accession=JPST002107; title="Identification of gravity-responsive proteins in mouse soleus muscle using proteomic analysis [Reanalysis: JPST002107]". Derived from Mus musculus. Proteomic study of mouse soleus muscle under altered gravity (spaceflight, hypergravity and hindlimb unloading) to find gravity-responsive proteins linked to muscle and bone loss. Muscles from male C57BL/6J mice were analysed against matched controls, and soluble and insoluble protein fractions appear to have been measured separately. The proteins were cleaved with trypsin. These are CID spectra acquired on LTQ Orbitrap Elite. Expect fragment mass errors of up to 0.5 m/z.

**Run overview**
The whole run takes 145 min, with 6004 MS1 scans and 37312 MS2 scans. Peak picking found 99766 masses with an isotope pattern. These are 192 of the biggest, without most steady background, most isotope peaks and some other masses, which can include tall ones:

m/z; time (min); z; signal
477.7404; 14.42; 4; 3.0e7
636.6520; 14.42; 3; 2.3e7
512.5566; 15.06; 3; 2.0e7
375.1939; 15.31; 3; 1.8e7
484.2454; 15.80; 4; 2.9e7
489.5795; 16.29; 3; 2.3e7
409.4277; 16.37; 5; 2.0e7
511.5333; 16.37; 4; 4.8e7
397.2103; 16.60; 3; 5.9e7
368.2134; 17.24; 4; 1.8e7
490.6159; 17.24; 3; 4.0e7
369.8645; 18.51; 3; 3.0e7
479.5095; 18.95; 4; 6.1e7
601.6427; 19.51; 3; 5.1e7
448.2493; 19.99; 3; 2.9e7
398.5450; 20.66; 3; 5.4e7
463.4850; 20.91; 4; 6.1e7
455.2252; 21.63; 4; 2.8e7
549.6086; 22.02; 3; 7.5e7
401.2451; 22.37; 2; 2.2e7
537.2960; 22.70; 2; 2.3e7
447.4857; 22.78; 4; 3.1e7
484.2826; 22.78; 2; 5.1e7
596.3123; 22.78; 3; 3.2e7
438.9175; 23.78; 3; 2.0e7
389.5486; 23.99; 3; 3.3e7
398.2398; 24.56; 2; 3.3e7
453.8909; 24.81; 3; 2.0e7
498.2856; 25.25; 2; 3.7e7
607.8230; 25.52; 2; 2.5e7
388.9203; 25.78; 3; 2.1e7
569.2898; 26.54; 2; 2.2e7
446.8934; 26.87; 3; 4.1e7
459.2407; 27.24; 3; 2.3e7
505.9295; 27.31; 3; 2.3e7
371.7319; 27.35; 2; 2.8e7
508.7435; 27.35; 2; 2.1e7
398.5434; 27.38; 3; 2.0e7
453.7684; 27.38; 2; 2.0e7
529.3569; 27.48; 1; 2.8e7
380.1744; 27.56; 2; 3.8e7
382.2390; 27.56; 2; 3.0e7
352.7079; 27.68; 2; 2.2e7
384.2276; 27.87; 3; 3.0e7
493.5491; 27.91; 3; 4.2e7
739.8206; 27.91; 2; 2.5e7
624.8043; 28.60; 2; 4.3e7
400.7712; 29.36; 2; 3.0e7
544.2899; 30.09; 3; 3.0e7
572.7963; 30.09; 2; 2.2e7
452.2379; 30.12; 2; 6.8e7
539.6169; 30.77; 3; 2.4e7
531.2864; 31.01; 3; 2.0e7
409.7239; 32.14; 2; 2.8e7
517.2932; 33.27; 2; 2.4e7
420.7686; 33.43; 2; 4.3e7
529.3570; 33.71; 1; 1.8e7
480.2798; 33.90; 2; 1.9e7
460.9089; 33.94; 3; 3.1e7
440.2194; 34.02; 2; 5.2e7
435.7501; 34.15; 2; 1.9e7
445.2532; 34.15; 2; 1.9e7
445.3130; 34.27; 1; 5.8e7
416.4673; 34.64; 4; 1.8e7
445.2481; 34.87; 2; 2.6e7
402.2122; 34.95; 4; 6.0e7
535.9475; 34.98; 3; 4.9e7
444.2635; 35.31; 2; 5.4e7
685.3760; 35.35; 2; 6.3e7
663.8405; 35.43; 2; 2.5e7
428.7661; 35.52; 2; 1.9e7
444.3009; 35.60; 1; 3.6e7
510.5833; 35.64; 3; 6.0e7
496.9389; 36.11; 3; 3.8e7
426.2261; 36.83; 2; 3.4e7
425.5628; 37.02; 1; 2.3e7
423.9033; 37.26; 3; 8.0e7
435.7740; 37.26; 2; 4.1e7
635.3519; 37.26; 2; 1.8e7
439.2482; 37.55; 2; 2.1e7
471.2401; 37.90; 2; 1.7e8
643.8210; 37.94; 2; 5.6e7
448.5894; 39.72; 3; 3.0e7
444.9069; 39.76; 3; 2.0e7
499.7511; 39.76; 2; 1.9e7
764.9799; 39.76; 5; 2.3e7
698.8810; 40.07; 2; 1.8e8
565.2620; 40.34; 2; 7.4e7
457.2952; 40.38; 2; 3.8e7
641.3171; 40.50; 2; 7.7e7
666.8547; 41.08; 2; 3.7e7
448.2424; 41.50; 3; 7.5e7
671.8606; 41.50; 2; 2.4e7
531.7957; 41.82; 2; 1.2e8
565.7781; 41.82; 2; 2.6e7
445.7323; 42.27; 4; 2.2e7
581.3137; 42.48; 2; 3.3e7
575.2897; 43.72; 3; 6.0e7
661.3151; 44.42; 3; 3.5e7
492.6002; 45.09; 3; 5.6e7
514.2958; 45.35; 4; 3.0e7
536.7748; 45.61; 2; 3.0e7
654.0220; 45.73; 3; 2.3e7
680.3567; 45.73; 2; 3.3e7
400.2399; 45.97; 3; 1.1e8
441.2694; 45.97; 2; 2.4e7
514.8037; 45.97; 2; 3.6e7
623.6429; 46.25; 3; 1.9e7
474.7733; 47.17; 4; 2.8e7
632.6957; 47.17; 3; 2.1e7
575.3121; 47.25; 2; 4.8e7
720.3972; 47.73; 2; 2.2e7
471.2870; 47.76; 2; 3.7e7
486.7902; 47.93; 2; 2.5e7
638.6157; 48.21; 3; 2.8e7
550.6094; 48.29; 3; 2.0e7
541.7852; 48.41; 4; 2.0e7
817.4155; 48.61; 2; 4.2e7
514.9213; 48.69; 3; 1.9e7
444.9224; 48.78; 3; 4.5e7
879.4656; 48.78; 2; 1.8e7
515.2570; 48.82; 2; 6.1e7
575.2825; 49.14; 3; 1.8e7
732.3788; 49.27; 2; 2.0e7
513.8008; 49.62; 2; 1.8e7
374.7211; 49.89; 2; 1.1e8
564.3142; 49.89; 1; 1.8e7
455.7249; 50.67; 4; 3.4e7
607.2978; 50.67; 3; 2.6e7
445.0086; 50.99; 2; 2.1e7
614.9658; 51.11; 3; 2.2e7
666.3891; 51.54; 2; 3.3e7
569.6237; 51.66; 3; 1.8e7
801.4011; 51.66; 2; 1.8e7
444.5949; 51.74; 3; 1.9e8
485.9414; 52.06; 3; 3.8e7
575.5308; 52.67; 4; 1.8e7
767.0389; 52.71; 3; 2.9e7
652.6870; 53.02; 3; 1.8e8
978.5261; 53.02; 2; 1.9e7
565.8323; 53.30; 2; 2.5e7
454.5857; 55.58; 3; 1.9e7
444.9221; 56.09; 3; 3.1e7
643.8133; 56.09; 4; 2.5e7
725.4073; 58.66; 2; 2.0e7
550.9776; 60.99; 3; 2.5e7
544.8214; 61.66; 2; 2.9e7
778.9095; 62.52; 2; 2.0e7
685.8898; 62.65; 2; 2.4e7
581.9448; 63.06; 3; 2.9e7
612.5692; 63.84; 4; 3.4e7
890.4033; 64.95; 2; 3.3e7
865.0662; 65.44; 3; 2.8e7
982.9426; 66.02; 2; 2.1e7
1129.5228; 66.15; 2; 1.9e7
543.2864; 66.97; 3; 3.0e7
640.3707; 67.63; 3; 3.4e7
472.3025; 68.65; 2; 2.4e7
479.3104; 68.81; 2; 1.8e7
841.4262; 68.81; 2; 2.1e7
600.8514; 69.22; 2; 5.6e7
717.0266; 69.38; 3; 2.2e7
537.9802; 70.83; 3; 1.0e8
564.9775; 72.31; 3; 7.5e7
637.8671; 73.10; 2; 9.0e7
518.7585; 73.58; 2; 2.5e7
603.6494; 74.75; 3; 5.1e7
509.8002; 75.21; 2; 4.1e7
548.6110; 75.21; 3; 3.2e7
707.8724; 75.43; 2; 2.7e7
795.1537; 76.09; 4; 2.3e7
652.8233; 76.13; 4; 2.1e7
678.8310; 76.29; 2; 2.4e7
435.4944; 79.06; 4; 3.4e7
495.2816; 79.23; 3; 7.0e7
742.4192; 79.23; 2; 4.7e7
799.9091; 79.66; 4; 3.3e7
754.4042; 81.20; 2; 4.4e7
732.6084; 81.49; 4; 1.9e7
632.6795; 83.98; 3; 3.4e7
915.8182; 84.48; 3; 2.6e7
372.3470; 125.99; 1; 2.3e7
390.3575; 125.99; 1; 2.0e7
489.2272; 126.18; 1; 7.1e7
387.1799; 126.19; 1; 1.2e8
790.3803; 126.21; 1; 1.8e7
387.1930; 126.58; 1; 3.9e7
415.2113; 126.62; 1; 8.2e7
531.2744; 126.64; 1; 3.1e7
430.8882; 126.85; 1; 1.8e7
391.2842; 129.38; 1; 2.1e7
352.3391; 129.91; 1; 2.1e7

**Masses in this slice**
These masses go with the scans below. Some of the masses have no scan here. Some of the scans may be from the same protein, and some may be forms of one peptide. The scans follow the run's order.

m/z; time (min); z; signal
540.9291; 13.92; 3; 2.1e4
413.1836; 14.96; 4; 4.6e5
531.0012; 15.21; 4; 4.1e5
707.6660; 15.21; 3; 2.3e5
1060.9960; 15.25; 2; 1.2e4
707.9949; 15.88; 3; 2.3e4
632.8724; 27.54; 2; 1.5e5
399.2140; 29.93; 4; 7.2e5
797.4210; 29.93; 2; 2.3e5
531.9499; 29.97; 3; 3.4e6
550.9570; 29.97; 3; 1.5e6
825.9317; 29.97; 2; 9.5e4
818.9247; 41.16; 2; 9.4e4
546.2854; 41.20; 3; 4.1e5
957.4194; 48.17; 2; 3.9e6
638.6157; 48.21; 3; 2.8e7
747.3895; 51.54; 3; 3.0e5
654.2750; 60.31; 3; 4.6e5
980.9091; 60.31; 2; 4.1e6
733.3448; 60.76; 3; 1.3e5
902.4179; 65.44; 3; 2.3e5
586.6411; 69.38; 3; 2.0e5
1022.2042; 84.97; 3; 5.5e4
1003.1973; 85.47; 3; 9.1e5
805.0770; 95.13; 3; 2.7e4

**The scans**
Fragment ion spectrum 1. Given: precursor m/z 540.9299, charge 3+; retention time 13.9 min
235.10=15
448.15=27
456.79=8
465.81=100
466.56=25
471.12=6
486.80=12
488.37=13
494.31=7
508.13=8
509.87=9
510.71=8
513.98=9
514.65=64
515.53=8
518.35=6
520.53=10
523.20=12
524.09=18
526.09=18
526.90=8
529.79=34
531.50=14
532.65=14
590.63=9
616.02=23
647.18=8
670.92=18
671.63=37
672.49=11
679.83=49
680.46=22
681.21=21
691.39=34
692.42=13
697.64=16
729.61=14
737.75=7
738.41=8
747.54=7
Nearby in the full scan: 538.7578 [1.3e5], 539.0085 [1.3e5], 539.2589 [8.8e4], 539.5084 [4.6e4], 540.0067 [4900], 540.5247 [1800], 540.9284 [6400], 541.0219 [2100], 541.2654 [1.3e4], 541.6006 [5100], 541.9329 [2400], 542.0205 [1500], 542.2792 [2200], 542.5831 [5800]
Annotated peaks: a2 = 235.10, y7++ = 465.81, y8++ = 523.20, y9++ = 616.02, y10++ = 679.83, b5 = 691.39, b5 13C = 692.42, y11++ = 729.61, b11++ = 737.75
Best match: YVQK(cam)DGRHC(cam)C(cam)LK (confidence 65%)
Protein: Four and a half LIM domains protein 1 (Fhl1, P97447), if the peptide is right

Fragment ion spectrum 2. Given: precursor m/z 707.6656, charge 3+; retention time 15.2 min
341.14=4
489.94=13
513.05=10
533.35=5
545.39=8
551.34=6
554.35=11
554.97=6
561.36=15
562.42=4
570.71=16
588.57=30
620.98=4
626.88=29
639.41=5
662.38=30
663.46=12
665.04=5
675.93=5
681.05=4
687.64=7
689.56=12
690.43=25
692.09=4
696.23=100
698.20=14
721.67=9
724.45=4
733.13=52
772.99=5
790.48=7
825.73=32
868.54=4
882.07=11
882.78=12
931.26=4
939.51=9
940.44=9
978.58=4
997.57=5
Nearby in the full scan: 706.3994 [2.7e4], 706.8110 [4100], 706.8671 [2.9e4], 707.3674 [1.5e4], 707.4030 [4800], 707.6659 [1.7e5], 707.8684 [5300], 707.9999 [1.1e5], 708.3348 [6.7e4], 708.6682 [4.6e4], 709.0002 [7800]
Annotated peaks: b3-H2O = 341.14, y10++ = 489.94, y11++ = 554.35, y6 = 561.36, y6 13C = 562.42, y18+++ = 588.57, y19+++ = 626.88, b6-H2O = 639.41, y7 = 662.38, y7 13C = 663.46, y13++ = 675.93, b7-H2O or y14-NH3++ = 696.23, b14-H2O++ = 721.67, y15++ = 733.13, y8 = 790.48, y17++ = 825.73, b9-NH3 = 868.54, y18++ = 882.07, y19++ = 939.51, y10 = 978.58
Best match: QDDLGKGGNEESTKTGNAGSR (confidence 99%)
Protein: Superoxide dismutase [Cu-Zn] (Sod1, P08228)

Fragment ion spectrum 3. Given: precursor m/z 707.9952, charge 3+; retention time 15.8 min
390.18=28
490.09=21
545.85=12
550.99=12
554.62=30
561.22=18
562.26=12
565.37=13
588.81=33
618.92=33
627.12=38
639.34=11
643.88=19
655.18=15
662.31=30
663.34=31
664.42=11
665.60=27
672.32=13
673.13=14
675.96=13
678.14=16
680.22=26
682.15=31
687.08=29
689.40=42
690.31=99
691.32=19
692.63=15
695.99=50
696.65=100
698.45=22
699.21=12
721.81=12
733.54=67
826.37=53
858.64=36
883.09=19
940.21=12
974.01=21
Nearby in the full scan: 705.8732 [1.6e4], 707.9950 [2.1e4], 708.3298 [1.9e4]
Relative to scan 2, this peptide measures about 0.99 Da heavier. Shared peaks include that scan's y11++, y15++, y18+++ and y19+++.
Annotated peaks: y4 = 390.18, y11++ = 554.62, y18+++ = 588.81, y19+++ = 627.12, b6-H2O = 639.34, y7 = 663.34, y7 13C = 664.42, y15++ = 733.54, y17++ = 826.37, y19++ = 940.21
Best match: QDDLGKGGNEESTKTGN(deam)AGSR (confidence 50%); alternatively QDDLGKGGN(deam)EESTKTGNAGSR (confidence 40%)
Protein: Superoxide dismutase [Cu-Zn] (Sod1, P08228)

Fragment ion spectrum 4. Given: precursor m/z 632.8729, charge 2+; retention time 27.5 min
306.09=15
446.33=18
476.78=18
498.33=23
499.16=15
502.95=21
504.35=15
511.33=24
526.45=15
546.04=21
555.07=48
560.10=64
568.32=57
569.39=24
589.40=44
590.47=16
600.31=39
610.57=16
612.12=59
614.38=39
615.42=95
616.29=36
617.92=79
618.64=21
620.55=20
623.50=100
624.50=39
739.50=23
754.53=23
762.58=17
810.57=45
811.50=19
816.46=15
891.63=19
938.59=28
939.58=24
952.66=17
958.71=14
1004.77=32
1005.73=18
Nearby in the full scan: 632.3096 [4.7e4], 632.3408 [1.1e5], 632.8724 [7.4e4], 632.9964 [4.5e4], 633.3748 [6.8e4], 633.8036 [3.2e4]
Annotated peaks: b8++ = 446.33, y8++ or a5 = 498.33, b9++ = 502.95, y4 = 511.33, b5 = 526.45, y9-H2O++ = 546.04, y9++ = 555.07, b10++ = 560.10, y6 = 739.50, b7 = 754.53, y7 = 810.57, y7 13C = 811.50, b8 = 891.63, b9 = 1004.77, b9 13C = 1005.73
Best match: GVLK(cam)AVEHINK (confidence 70%)
Protein: Beta-enolase (Eno3, P21550), if the peptide is right

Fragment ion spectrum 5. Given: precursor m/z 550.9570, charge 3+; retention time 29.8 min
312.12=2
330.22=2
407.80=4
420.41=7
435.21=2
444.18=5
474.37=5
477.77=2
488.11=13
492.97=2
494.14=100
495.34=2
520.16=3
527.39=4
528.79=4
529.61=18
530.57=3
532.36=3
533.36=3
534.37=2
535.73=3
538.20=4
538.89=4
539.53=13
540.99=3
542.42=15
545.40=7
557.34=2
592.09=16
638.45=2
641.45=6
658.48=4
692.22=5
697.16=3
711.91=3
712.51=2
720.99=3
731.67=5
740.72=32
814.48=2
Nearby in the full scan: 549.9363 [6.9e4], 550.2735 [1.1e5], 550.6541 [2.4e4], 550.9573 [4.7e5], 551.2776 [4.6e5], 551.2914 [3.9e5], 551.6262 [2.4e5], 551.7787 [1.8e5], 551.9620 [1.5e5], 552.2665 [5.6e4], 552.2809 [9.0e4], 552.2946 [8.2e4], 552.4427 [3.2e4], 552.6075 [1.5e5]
Annotated peaks: y7++ = 420.41, y13-H2O+++ = 488.11, y13+++ = 494.14, y9++ = 527.39, y5 = 532.36, y10++ = 592.09, y11++ = 641.45, y13++ = 740.72
Best match: GNPTVEVDLH(cam)TAKGR (confidence 55%); alternatively GNPTVEVDLHTAK(cam)GR (confidence 10%); alternatively GNPTVEVD(cam)LHTAKGR (confidence 5%)
Protein: Beta-enolase (Eno3, P21550), if the peptide is right

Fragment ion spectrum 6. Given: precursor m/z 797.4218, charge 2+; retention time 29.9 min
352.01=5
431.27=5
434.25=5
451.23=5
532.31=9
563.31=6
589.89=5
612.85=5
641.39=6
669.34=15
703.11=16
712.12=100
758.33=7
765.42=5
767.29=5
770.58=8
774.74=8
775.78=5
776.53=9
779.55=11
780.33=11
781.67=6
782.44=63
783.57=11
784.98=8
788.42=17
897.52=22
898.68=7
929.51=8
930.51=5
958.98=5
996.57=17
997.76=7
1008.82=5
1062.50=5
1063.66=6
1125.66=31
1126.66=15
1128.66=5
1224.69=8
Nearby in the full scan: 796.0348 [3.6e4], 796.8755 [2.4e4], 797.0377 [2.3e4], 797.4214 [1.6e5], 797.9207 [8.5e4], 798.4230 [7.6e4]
Annotated peaks: y4 = 431.27, b5-H2O = 451.23, y5 = 532.31, y10++ = 563.31, y11++ = 612.85, y6 = 669.34, y13-H2O++ = 703.11, y13++ = 712.12, y7-NH3 = 765.42, y7 = 782.44, y7 13C = 783.57, p-H2O++ = 788.42, y8 = 897.52, y8 13C = 898.68, y9 = 996.57, y9 13C = 997.76, b10 = 1062.50, y10 = 1125.66, y10 13C = 1126.66, y11 = 1224.69
Best match: GNPTVEVDLHTAKGR (confidence 99%)
Protein: Beta-enolase (Eno3, P21550)

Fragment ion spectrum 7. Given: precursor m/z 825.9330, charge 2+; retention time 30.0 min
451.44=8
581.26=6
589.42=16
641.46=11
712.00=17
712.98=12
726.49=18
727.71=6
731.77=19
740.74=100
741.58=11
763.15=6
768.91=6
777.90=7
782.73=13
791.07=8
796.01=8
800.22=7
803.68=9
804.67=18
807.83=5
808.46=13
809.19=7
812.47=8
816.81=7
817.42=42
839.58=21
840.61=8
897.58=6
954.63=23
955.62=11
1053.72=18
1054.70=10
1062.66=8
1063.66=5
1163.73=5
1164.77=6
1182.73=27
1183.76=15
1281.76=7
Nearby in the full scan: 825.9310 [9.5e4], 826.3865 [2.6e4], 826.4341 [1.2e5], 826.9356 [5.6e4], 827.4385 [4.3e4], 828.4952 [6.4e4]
Compared with scan 6, the neutral mass is about 57.02 Da heavier. Shared peaks include that scan's b10. Shifted by that mass: scan 6's y5 to 589.42, y6 to 726.49, y7 to 839.58, y8 to 954.63, y9 to 1053.72.
Annotated peaks: b5-H2O = 451.44, b6-NH3 = 581.26, y5 = 589.42, y11++ = 641.46, y6 = 726.49, y13++ = 740.74, b8 = 812.47, p-H2O++ = 817.42, y7 = 839.58, y7 13C = 840.61, a9 = 897.58, y8 = 954.63, y8 13C = 955.62, y9 = 1053.72, y9 13C = 1054.70, b10 = 1062.66, b10 13C = 1063.66, b11 = 1163.73, y10-H2O = 1164.77, y10 = 1182.73, y10 13C = 1183.76, y11 = 1281.76
Best match: GNPTVEVDLHTAK(cam)GR (confidence 70%)
Protein: Beta-enolase (Eno3, P21550), if the peptide is right

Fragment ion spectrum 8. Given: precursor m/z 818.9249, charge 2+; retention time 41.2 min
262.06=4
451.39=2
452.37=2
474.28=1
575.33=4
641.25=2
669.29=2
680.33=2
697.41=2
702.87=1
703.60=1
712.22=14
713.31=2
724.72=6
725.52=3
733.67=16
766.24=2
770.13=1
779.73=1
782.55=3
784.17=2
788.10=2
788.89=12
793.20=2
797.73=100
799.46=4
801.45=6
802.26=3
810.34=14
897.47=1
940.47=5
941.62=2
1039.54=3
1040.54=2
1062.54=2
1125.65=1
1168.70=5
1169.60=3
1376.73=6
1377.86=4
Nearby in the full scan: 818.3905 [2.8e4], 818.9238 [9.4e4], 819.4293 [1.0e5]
Against scan 6, the neutral mass is about 43.01 Da heavier. Shared peaks include that scan's b10. Moved by the same mass: that scan's y4 to 474.28, y5 to 575.33, y6 to 712.22, y8 to 940.47, y9 to 1039.54.
Annotated peaks: y4 = 474.28, y5 = 575.33, b7-NH3 = 680.33, b7 = 697.41, y6 = 712.22, y6 13C = 713.31, y13++ = 733.67, y8 = 940.47, y8 13C = 941.62, y9 = 1039.54, y9 13C = 1040.54, b10 = 1062.54, y10 = 1168.70, y10 13C = 1169.60
Best match: GNPTVEVDLHTAK(carb)GR (confidence 85%)
Protein: Beta-enolase (Eno3, P21550)

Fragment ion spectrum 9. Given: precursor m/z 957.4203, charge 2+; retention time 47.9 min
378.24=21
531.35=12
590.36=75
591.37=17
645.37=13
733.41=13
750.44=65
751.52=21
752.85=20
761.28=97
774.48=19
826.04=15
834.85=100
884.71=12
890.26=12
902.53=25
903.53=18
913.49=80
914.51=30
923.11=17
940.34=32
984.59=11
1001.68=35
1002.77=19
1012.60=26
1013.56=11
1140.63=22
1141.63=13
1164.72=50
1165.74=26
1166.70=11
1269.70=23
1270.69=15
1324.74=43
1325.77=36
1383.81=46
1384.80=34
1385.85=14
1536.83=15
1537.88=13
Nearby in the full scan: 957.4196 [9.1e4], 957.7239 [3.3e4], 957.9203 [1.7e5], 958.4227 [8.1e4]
Annotated peaks: y3 = 378.24, b4 = 531.35, y5 = 590.36, y5 13C = 591.37, b5 = 645.37, y6-NH3 = 733.41, y6 = 750.44, y6 13C = 751.52, y12++ = 761.28, b6 = 774.48, b7 = 902.53, b7 13C = 903.53, y7 = 913.49, y7 13C = 914.51, b8-NH3 = 984.59, b8 = 1001.68, b8 13C = 1002.77, y8 = 1012.60, y8 13C = 1013.56, y9 = 1140.63, y9 13C = 1141.63, b9 = 1164.72, b9 13C = 1165.74, y10 = 1269.70, y10 13C = 1270.69, b10 = 1324.74, b10 13C = 1325.77, y11 = 1383.81, y11 13C = 1384.80, b12 = 1536.83, b12 13C = 1537.88
Best match: FVFHNEQVYC(cam)PDC(cam)AK (confidence 99%)
Protein: Four and a half LIM domains protein 1 (Fhl1, P97447)

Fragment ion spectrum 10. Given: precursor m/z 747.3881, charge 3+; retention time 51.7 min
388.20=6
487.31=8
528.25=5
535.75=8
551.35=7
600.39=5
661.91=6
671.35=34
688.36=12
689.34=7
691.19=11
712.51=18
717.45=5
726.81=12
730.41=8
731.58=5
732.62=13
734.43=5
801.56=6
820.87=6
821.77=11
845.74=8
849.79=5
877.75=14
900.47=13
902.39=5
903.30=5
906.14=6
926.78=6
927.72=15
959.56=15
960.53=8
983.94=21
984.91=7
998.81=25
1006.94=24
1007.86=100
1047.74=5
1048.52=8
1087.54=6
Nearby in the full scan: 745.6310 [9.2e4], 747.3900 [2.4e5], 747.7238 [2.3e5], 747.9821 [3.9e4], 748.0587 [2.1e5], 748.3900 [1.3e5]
Annotated peaks: b3 = 388.20, b4 = 487.31, y4 = 551.35, b5 = 600.39, y12++ or y5-NH3 = 671.35, y5 = 688.36, y5 13C = 689.34, y6 = 801.56, y15++ = 820.87, b16++ = 845.74, y16++ = 877.75, b8 = 900.47, y7 = 902.39, y8 = 959.56, y8 13C = 960.53, b18++ = 983.94, y18++ = 1006.94, y9 = 1087.54
Best match: (cam)-AVC(cam)VLKGDGPVQGTIHFEQK (confidence 70%)
Protein: Superoxide dismutase [Cu-Zn] (Sod1, P08228), if the peptide is right

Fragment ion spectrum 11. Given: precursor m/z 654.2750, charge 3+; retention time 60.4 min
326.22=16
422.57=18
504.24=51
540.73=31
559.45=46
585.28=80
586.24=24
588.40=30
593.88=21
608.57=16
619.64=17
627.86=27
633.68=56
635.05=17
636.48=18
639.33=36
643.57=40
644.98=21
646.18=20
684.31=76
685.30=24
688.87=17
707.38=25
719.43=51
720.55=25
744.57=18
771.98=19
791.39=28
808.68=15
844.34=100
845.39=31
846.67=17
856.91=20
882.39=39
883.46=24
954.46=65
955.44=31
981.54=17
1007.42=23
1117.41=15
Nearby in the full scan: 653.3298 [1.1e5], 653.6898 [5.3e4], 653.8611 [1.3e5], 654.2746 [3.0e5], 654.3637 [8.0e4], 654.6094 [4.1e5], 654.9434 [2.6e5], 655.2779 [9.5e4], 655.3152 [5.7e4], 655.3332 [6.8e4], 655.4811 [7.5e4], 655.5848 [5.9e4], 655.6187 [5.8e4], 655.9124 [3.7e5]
Annotated peaks: y7++ = 504.24, b9++ = 559.45, y4 = 585.28, y4 13C = 586.24, b10++ = 639.33, y5 = 684.31, y5 13C = 685.30, b11++ = 688.87, y10++ = 707.38, y11++ = 771.98, b7 = 791.39, y6 = 844.34, y6 13C = 845.39, y13++ = 856.91, b8 = 954.46, b8 13C = 955.44, y7 = 1007.42, b9 = 1117.41
Best match: FTAVEDQYYC(cam)VDC(cam)YK (confidence 99%)
Protein: Four and a half LIM domains protein 1 (Fhl1, P97447)

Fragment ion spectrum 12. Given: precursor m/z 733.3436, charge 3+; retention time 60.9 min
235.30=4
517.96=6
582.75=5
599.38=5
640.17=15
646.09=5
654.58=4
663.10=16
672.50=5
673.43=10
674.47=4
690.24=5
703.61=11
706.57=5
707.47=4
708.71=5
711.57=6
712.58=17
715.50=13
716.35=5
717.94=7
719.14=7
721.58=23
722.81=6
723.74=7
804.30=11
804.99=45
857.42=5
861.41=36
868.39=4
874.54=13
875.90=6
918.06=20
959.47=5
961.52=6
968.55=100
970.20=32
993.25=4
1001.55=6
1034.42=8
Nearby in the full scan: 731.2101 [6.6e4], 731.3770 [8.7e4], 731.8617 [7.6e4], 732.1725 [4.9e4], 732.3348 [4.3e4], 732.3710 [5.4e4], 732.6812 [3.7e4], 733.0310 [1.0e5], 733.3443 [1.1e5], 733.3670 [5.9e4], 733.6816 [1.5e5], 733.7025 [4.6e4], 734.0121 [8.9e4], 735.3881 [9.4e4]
Annotated peaks: y8++ = 517.96, b9++ = 582.75, y9++ = 599.38, y10-H2O++ or y10-NH3++ = 640.17, b10++ = 663.10, b11++ = 711.57, y7-NH3 = 857.42, y7 = 874.54, b15++ = 970.20, b8 = 1001.55
Best match: FVFHNEQVYC(cam)PDC(cam)AK(carb)KL (confidence 25%); alternatively FVFHNEQVYC(cam)PDC(cam)AKK(carb)L (confidence 10%)
Protein: Four and a half LIM domains protein 1 (Fhl1, P97447), if the peptide is right

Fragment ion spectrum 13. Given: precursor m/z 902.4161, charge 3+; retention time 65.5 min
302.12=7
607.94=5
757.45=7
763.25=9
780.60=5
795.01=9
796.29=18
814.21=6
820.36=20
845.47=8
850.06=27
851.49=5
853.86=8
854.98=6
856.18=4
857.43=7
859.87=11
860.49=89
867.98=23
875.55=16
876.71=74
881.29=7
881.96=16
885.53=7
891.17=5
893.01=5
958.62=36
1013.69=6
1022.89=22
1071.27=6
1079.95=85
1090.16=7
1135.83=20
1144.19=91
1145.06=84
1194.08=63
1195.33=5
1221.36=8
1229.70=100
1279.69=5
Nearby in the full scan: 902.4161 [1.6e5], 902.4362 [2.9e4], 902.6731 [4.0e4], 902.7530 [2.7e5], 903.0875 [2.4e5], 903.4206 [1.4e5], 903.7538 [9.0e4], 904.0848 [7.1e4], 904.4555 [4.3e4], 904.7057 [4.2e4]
Annotated peaks: b3-H2O = 302.12, y9++ = 607.94, y6 or y17+++ = 763.25, y12++ = 795.01, y18+++ = 796.29, b20+++ or y20+++ = 853.86, y13++ = 876.71, y16++ = 1079.95, y17-NH3++ = 1135.83, y17++ = 1144.19, y20++ = 1279.69
Best match: FTAVEDQYYC(cam)VDC(cam)YKNFVAK(cam)K (confidence 20%); alternatively FTAVEDQYYC(cam)VDC(cam)YK(cam)NFVAKK (confidence 10%)
Protein: Four and a half LIM domains protein 1 (Fhl1, P97447), if the peptide is right

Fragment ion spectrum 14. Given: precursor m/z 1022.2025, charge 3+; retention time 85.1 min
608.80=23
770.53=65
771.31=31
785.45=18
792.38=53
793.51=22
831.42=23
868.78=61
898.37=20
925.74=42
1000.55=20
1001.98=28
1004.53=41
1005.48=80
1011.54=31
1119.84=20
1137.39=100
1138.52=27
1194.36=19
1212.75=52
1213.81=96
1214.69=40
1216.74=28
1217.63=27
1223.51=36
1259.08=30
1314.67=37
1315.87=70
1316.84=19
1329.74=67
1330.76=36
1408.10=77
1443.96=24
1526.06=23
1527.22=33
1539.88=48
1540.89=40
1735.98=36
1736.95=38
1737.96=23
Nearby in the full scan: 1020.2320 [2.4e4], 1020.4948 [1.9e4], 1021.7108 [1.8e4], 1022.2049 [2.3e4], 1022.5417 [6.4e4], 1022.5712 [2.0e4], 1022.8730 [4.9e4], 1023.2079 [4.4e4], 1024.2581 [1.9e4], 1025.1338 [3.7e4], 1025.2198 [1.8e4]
Annotated peaks: b12++ = 608.80, y15++ = 770.53, b8 = 792.38, b8 13C = 793.51, y17++ = 868.78, y9 = 898.37, b10 = 1004.53, y10 = 1011.54, y22++ = 1137.39, y23++ = 1194.36, b12 = 1216.74, b12 13C = 1217.63, y26++ = 1314.67, b13 = 1329.74, b13 13C = 1330.76, y28++ = 1408.10, b15 = 1526.06, y15 = 1539.88, y15 13C = 1540.89, y17 = 1735.98, y17 13C = 1736.95
Best match: HIADLAGNPDLVLPVPAFNVINGGSH(cam)AGNK (confidence 30%)
Protein: Beta-enolase (Eno3, P21550), if the peptide is right

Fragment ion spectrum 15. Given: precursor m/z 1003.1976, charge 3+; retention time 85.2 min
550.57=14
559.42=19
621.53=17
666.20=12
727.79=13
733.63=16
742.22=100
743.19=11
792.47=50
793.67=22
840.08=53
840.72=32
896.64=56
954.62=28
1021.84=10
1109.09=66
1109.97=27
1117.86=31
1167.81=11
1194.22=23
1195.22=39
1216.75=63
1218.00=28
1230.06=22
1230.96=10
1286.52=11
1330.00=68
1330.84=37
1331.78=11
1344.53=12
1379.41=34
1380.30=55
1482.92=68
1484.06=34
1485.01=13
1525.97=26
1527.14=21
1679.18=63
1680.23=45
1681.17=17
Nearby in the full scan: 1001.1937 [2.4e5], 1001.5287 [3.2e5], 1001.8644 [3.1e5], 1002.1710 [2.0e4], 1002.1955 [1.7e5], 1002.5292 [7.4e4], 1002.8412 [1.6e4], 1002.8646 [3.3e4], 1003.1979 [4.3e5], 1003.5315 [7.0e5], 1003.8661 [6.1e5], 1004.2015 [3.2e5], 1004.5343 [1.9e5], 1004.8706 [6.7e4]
Annotated peaks: b5 = 550.57, b11++ = 559.42, b6 = 621.53, y15++ = 742.22, b8 = 792.47, y17++ = 840.08, y18++ = 896.64, y10 = 954.62, y22++ = 1109.09, b11 = 1117.86, y12 = 1167.81, y24++ = 1194.22, b12 = 1216.75, y25++ = 1230.06, y26++ = 1286.52, b13 = 1330.00, b13 13C = 1330.84, y28++ = 1379.41, y15 = 1482.92, y15 13C = 1484.06, b15 = 1525.97, b15 13C = 1527.14, y17 = 1679.18, y17 13C = 1680.23
Best match: HIADLAGNPDLVLPVPAFNVINGGSHAGNK (confidence 90%)
Protein: Beta-enolase (Eno3, P21550)

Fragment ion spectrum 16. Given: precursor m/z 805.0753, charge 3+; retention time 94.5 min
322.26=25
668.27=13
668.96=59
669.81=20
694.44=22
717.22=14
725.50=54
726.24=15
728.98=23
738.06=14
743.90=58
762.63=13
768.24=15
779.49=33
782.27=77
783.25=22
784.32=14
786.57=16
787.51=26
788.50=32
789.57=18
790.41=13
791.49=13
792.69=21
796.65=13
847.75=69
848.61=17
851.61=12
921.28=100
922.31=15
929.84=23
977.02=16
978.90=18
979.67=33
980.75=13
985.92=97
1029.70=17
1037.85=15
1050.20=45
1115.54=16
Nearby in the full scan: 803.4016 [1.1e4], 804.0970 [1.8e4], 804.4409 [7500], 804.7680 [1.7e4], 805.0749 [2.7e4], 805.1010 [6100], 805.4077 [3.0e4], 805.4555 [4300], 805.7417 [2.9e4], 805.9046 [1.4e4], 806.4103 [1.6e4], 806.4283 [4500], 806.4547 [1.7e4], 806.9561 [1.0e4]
Annotated peaks: y12++ = 668.96, y13++ = 725.50, y19+++ = 743.90, b15-H2O++ = 779.49, y14++ = 782.27, b15++ = 788.50, y15++ = 847.75, y16++ = 921.28, y17++ = 985.92, y19++ = 1115.54
Best match: LAMQEFMILPVGASSFK(cam)EAMR (confidence 15%); alternatively LAMQEFMILPVGASSFKEAM(cam)R (confidence 10%); alternatively LAMQEFMILPVGASSFKE(cam)AMR (confidence 10%)
Protein: Beta-enolase (Eno3, P21550), if the peptide is right

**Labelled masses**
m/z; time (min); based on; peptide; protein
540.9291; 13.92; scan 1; YVQK(cam)DGRHC(cam)C(cam)LK (uncertain); Fhl1, if the peptide is right
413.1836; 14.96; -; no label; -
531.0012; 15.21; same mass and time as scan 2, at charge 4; QDDLGKGGNEESTKTGNAGSR; Sod1
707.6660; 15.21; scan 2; QDDLGKGGNEESTKTGNAGSR; Sod1
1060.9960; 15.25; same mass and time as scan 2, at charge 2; QDDLGKGGNEESTKTGNAGSR; Sod1
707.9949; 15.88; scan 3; QDDLGKGGNEESTKTGN(deam)AGSR (site uncertain); Sod1
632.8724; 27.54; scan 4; GVLK(cam)AVEHINK (uncertain); Eno3, if the peptide is right
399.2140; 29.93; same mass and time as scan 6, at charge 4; GNPTVEVDLHTAKGR; Eno3
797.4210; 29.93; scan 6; GNPTVEVDLHTAKGR; Eno3
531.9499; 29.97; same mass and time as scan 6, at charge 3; GNPTVEVDLHTAKGR; Eno3
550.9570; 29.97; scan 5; GNPTVEVDLH(cam)TAKGR (uncertain); Eno3, if the peptide is right
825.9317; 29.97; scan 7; GNPTVEVDLHTAK(cam)GR (uncertain); Eno3, if the peptide is right
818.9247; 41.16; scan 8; GNPTVEVDLHTAK(carb)GR; Eno3
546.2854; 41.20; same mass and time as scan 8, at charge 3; GNPTVEVDLHTAK(carb)GR; Eno3
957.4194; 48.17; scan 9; FVFHNEQVYC(cam)PDC(cam)AK; Fhl1
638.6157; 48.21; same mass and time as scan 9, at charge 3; FVFHNEQVYC(cam)PDC(cam)AK; Fhl1
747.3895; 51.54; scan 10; (cam)-AVC(cam)VLKGDGPVQGTIHFEQK (uncertain); Sod1, if the peptide is right
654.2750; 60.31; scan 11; FTAVEDQYYC(cam)VDC(cam)YK; Fhl1
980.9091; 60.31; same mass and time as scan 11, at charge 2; FTAVEDQYYC(cam)VDC(cam)YK; Fhl1
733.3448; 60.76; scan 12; FVFHNEQVYC(cam)PDC(cam)AK(carb)KL (only a guess); Fhl1, if the peptide is right
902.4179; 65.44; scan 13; FTAVEDQYYC(cam)VDC(cam)YKNFVAK(cam)K (only a guess); Fhl1, if the peptide is right
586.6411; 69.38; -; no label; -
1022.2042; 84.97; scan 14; HIADLAGNPDLVLPVPAFNVINGGSH(cam)AGNK (only a guess); Eno3, if the peptide is right
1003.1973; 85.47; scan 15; HIADLAGNPDLVLPVPAFNVINGGSHAGNK; Eno3
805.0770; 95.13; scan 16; LAMQEFMILPVGASSFK(cam)EAMR (only a guess); Eno3, if the peptide is right

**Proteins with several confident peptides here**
- Scans 6, 8 and 15: 2 peptides of Beta-enolase (Eno3, P21550). These scans cover residues 16-30 and 133-162 of its 434 residues. Scans 4, 5, 7, 14 and 16 may belong here too.
- Scans 9 and 11: 2 peptides of Four and a half LIM domains protein 1 (Fhl1, P97447). These scans cover residues 200-214 and 264-278 of its 280 residues. Scans 1, 12 and 13 may belong here too.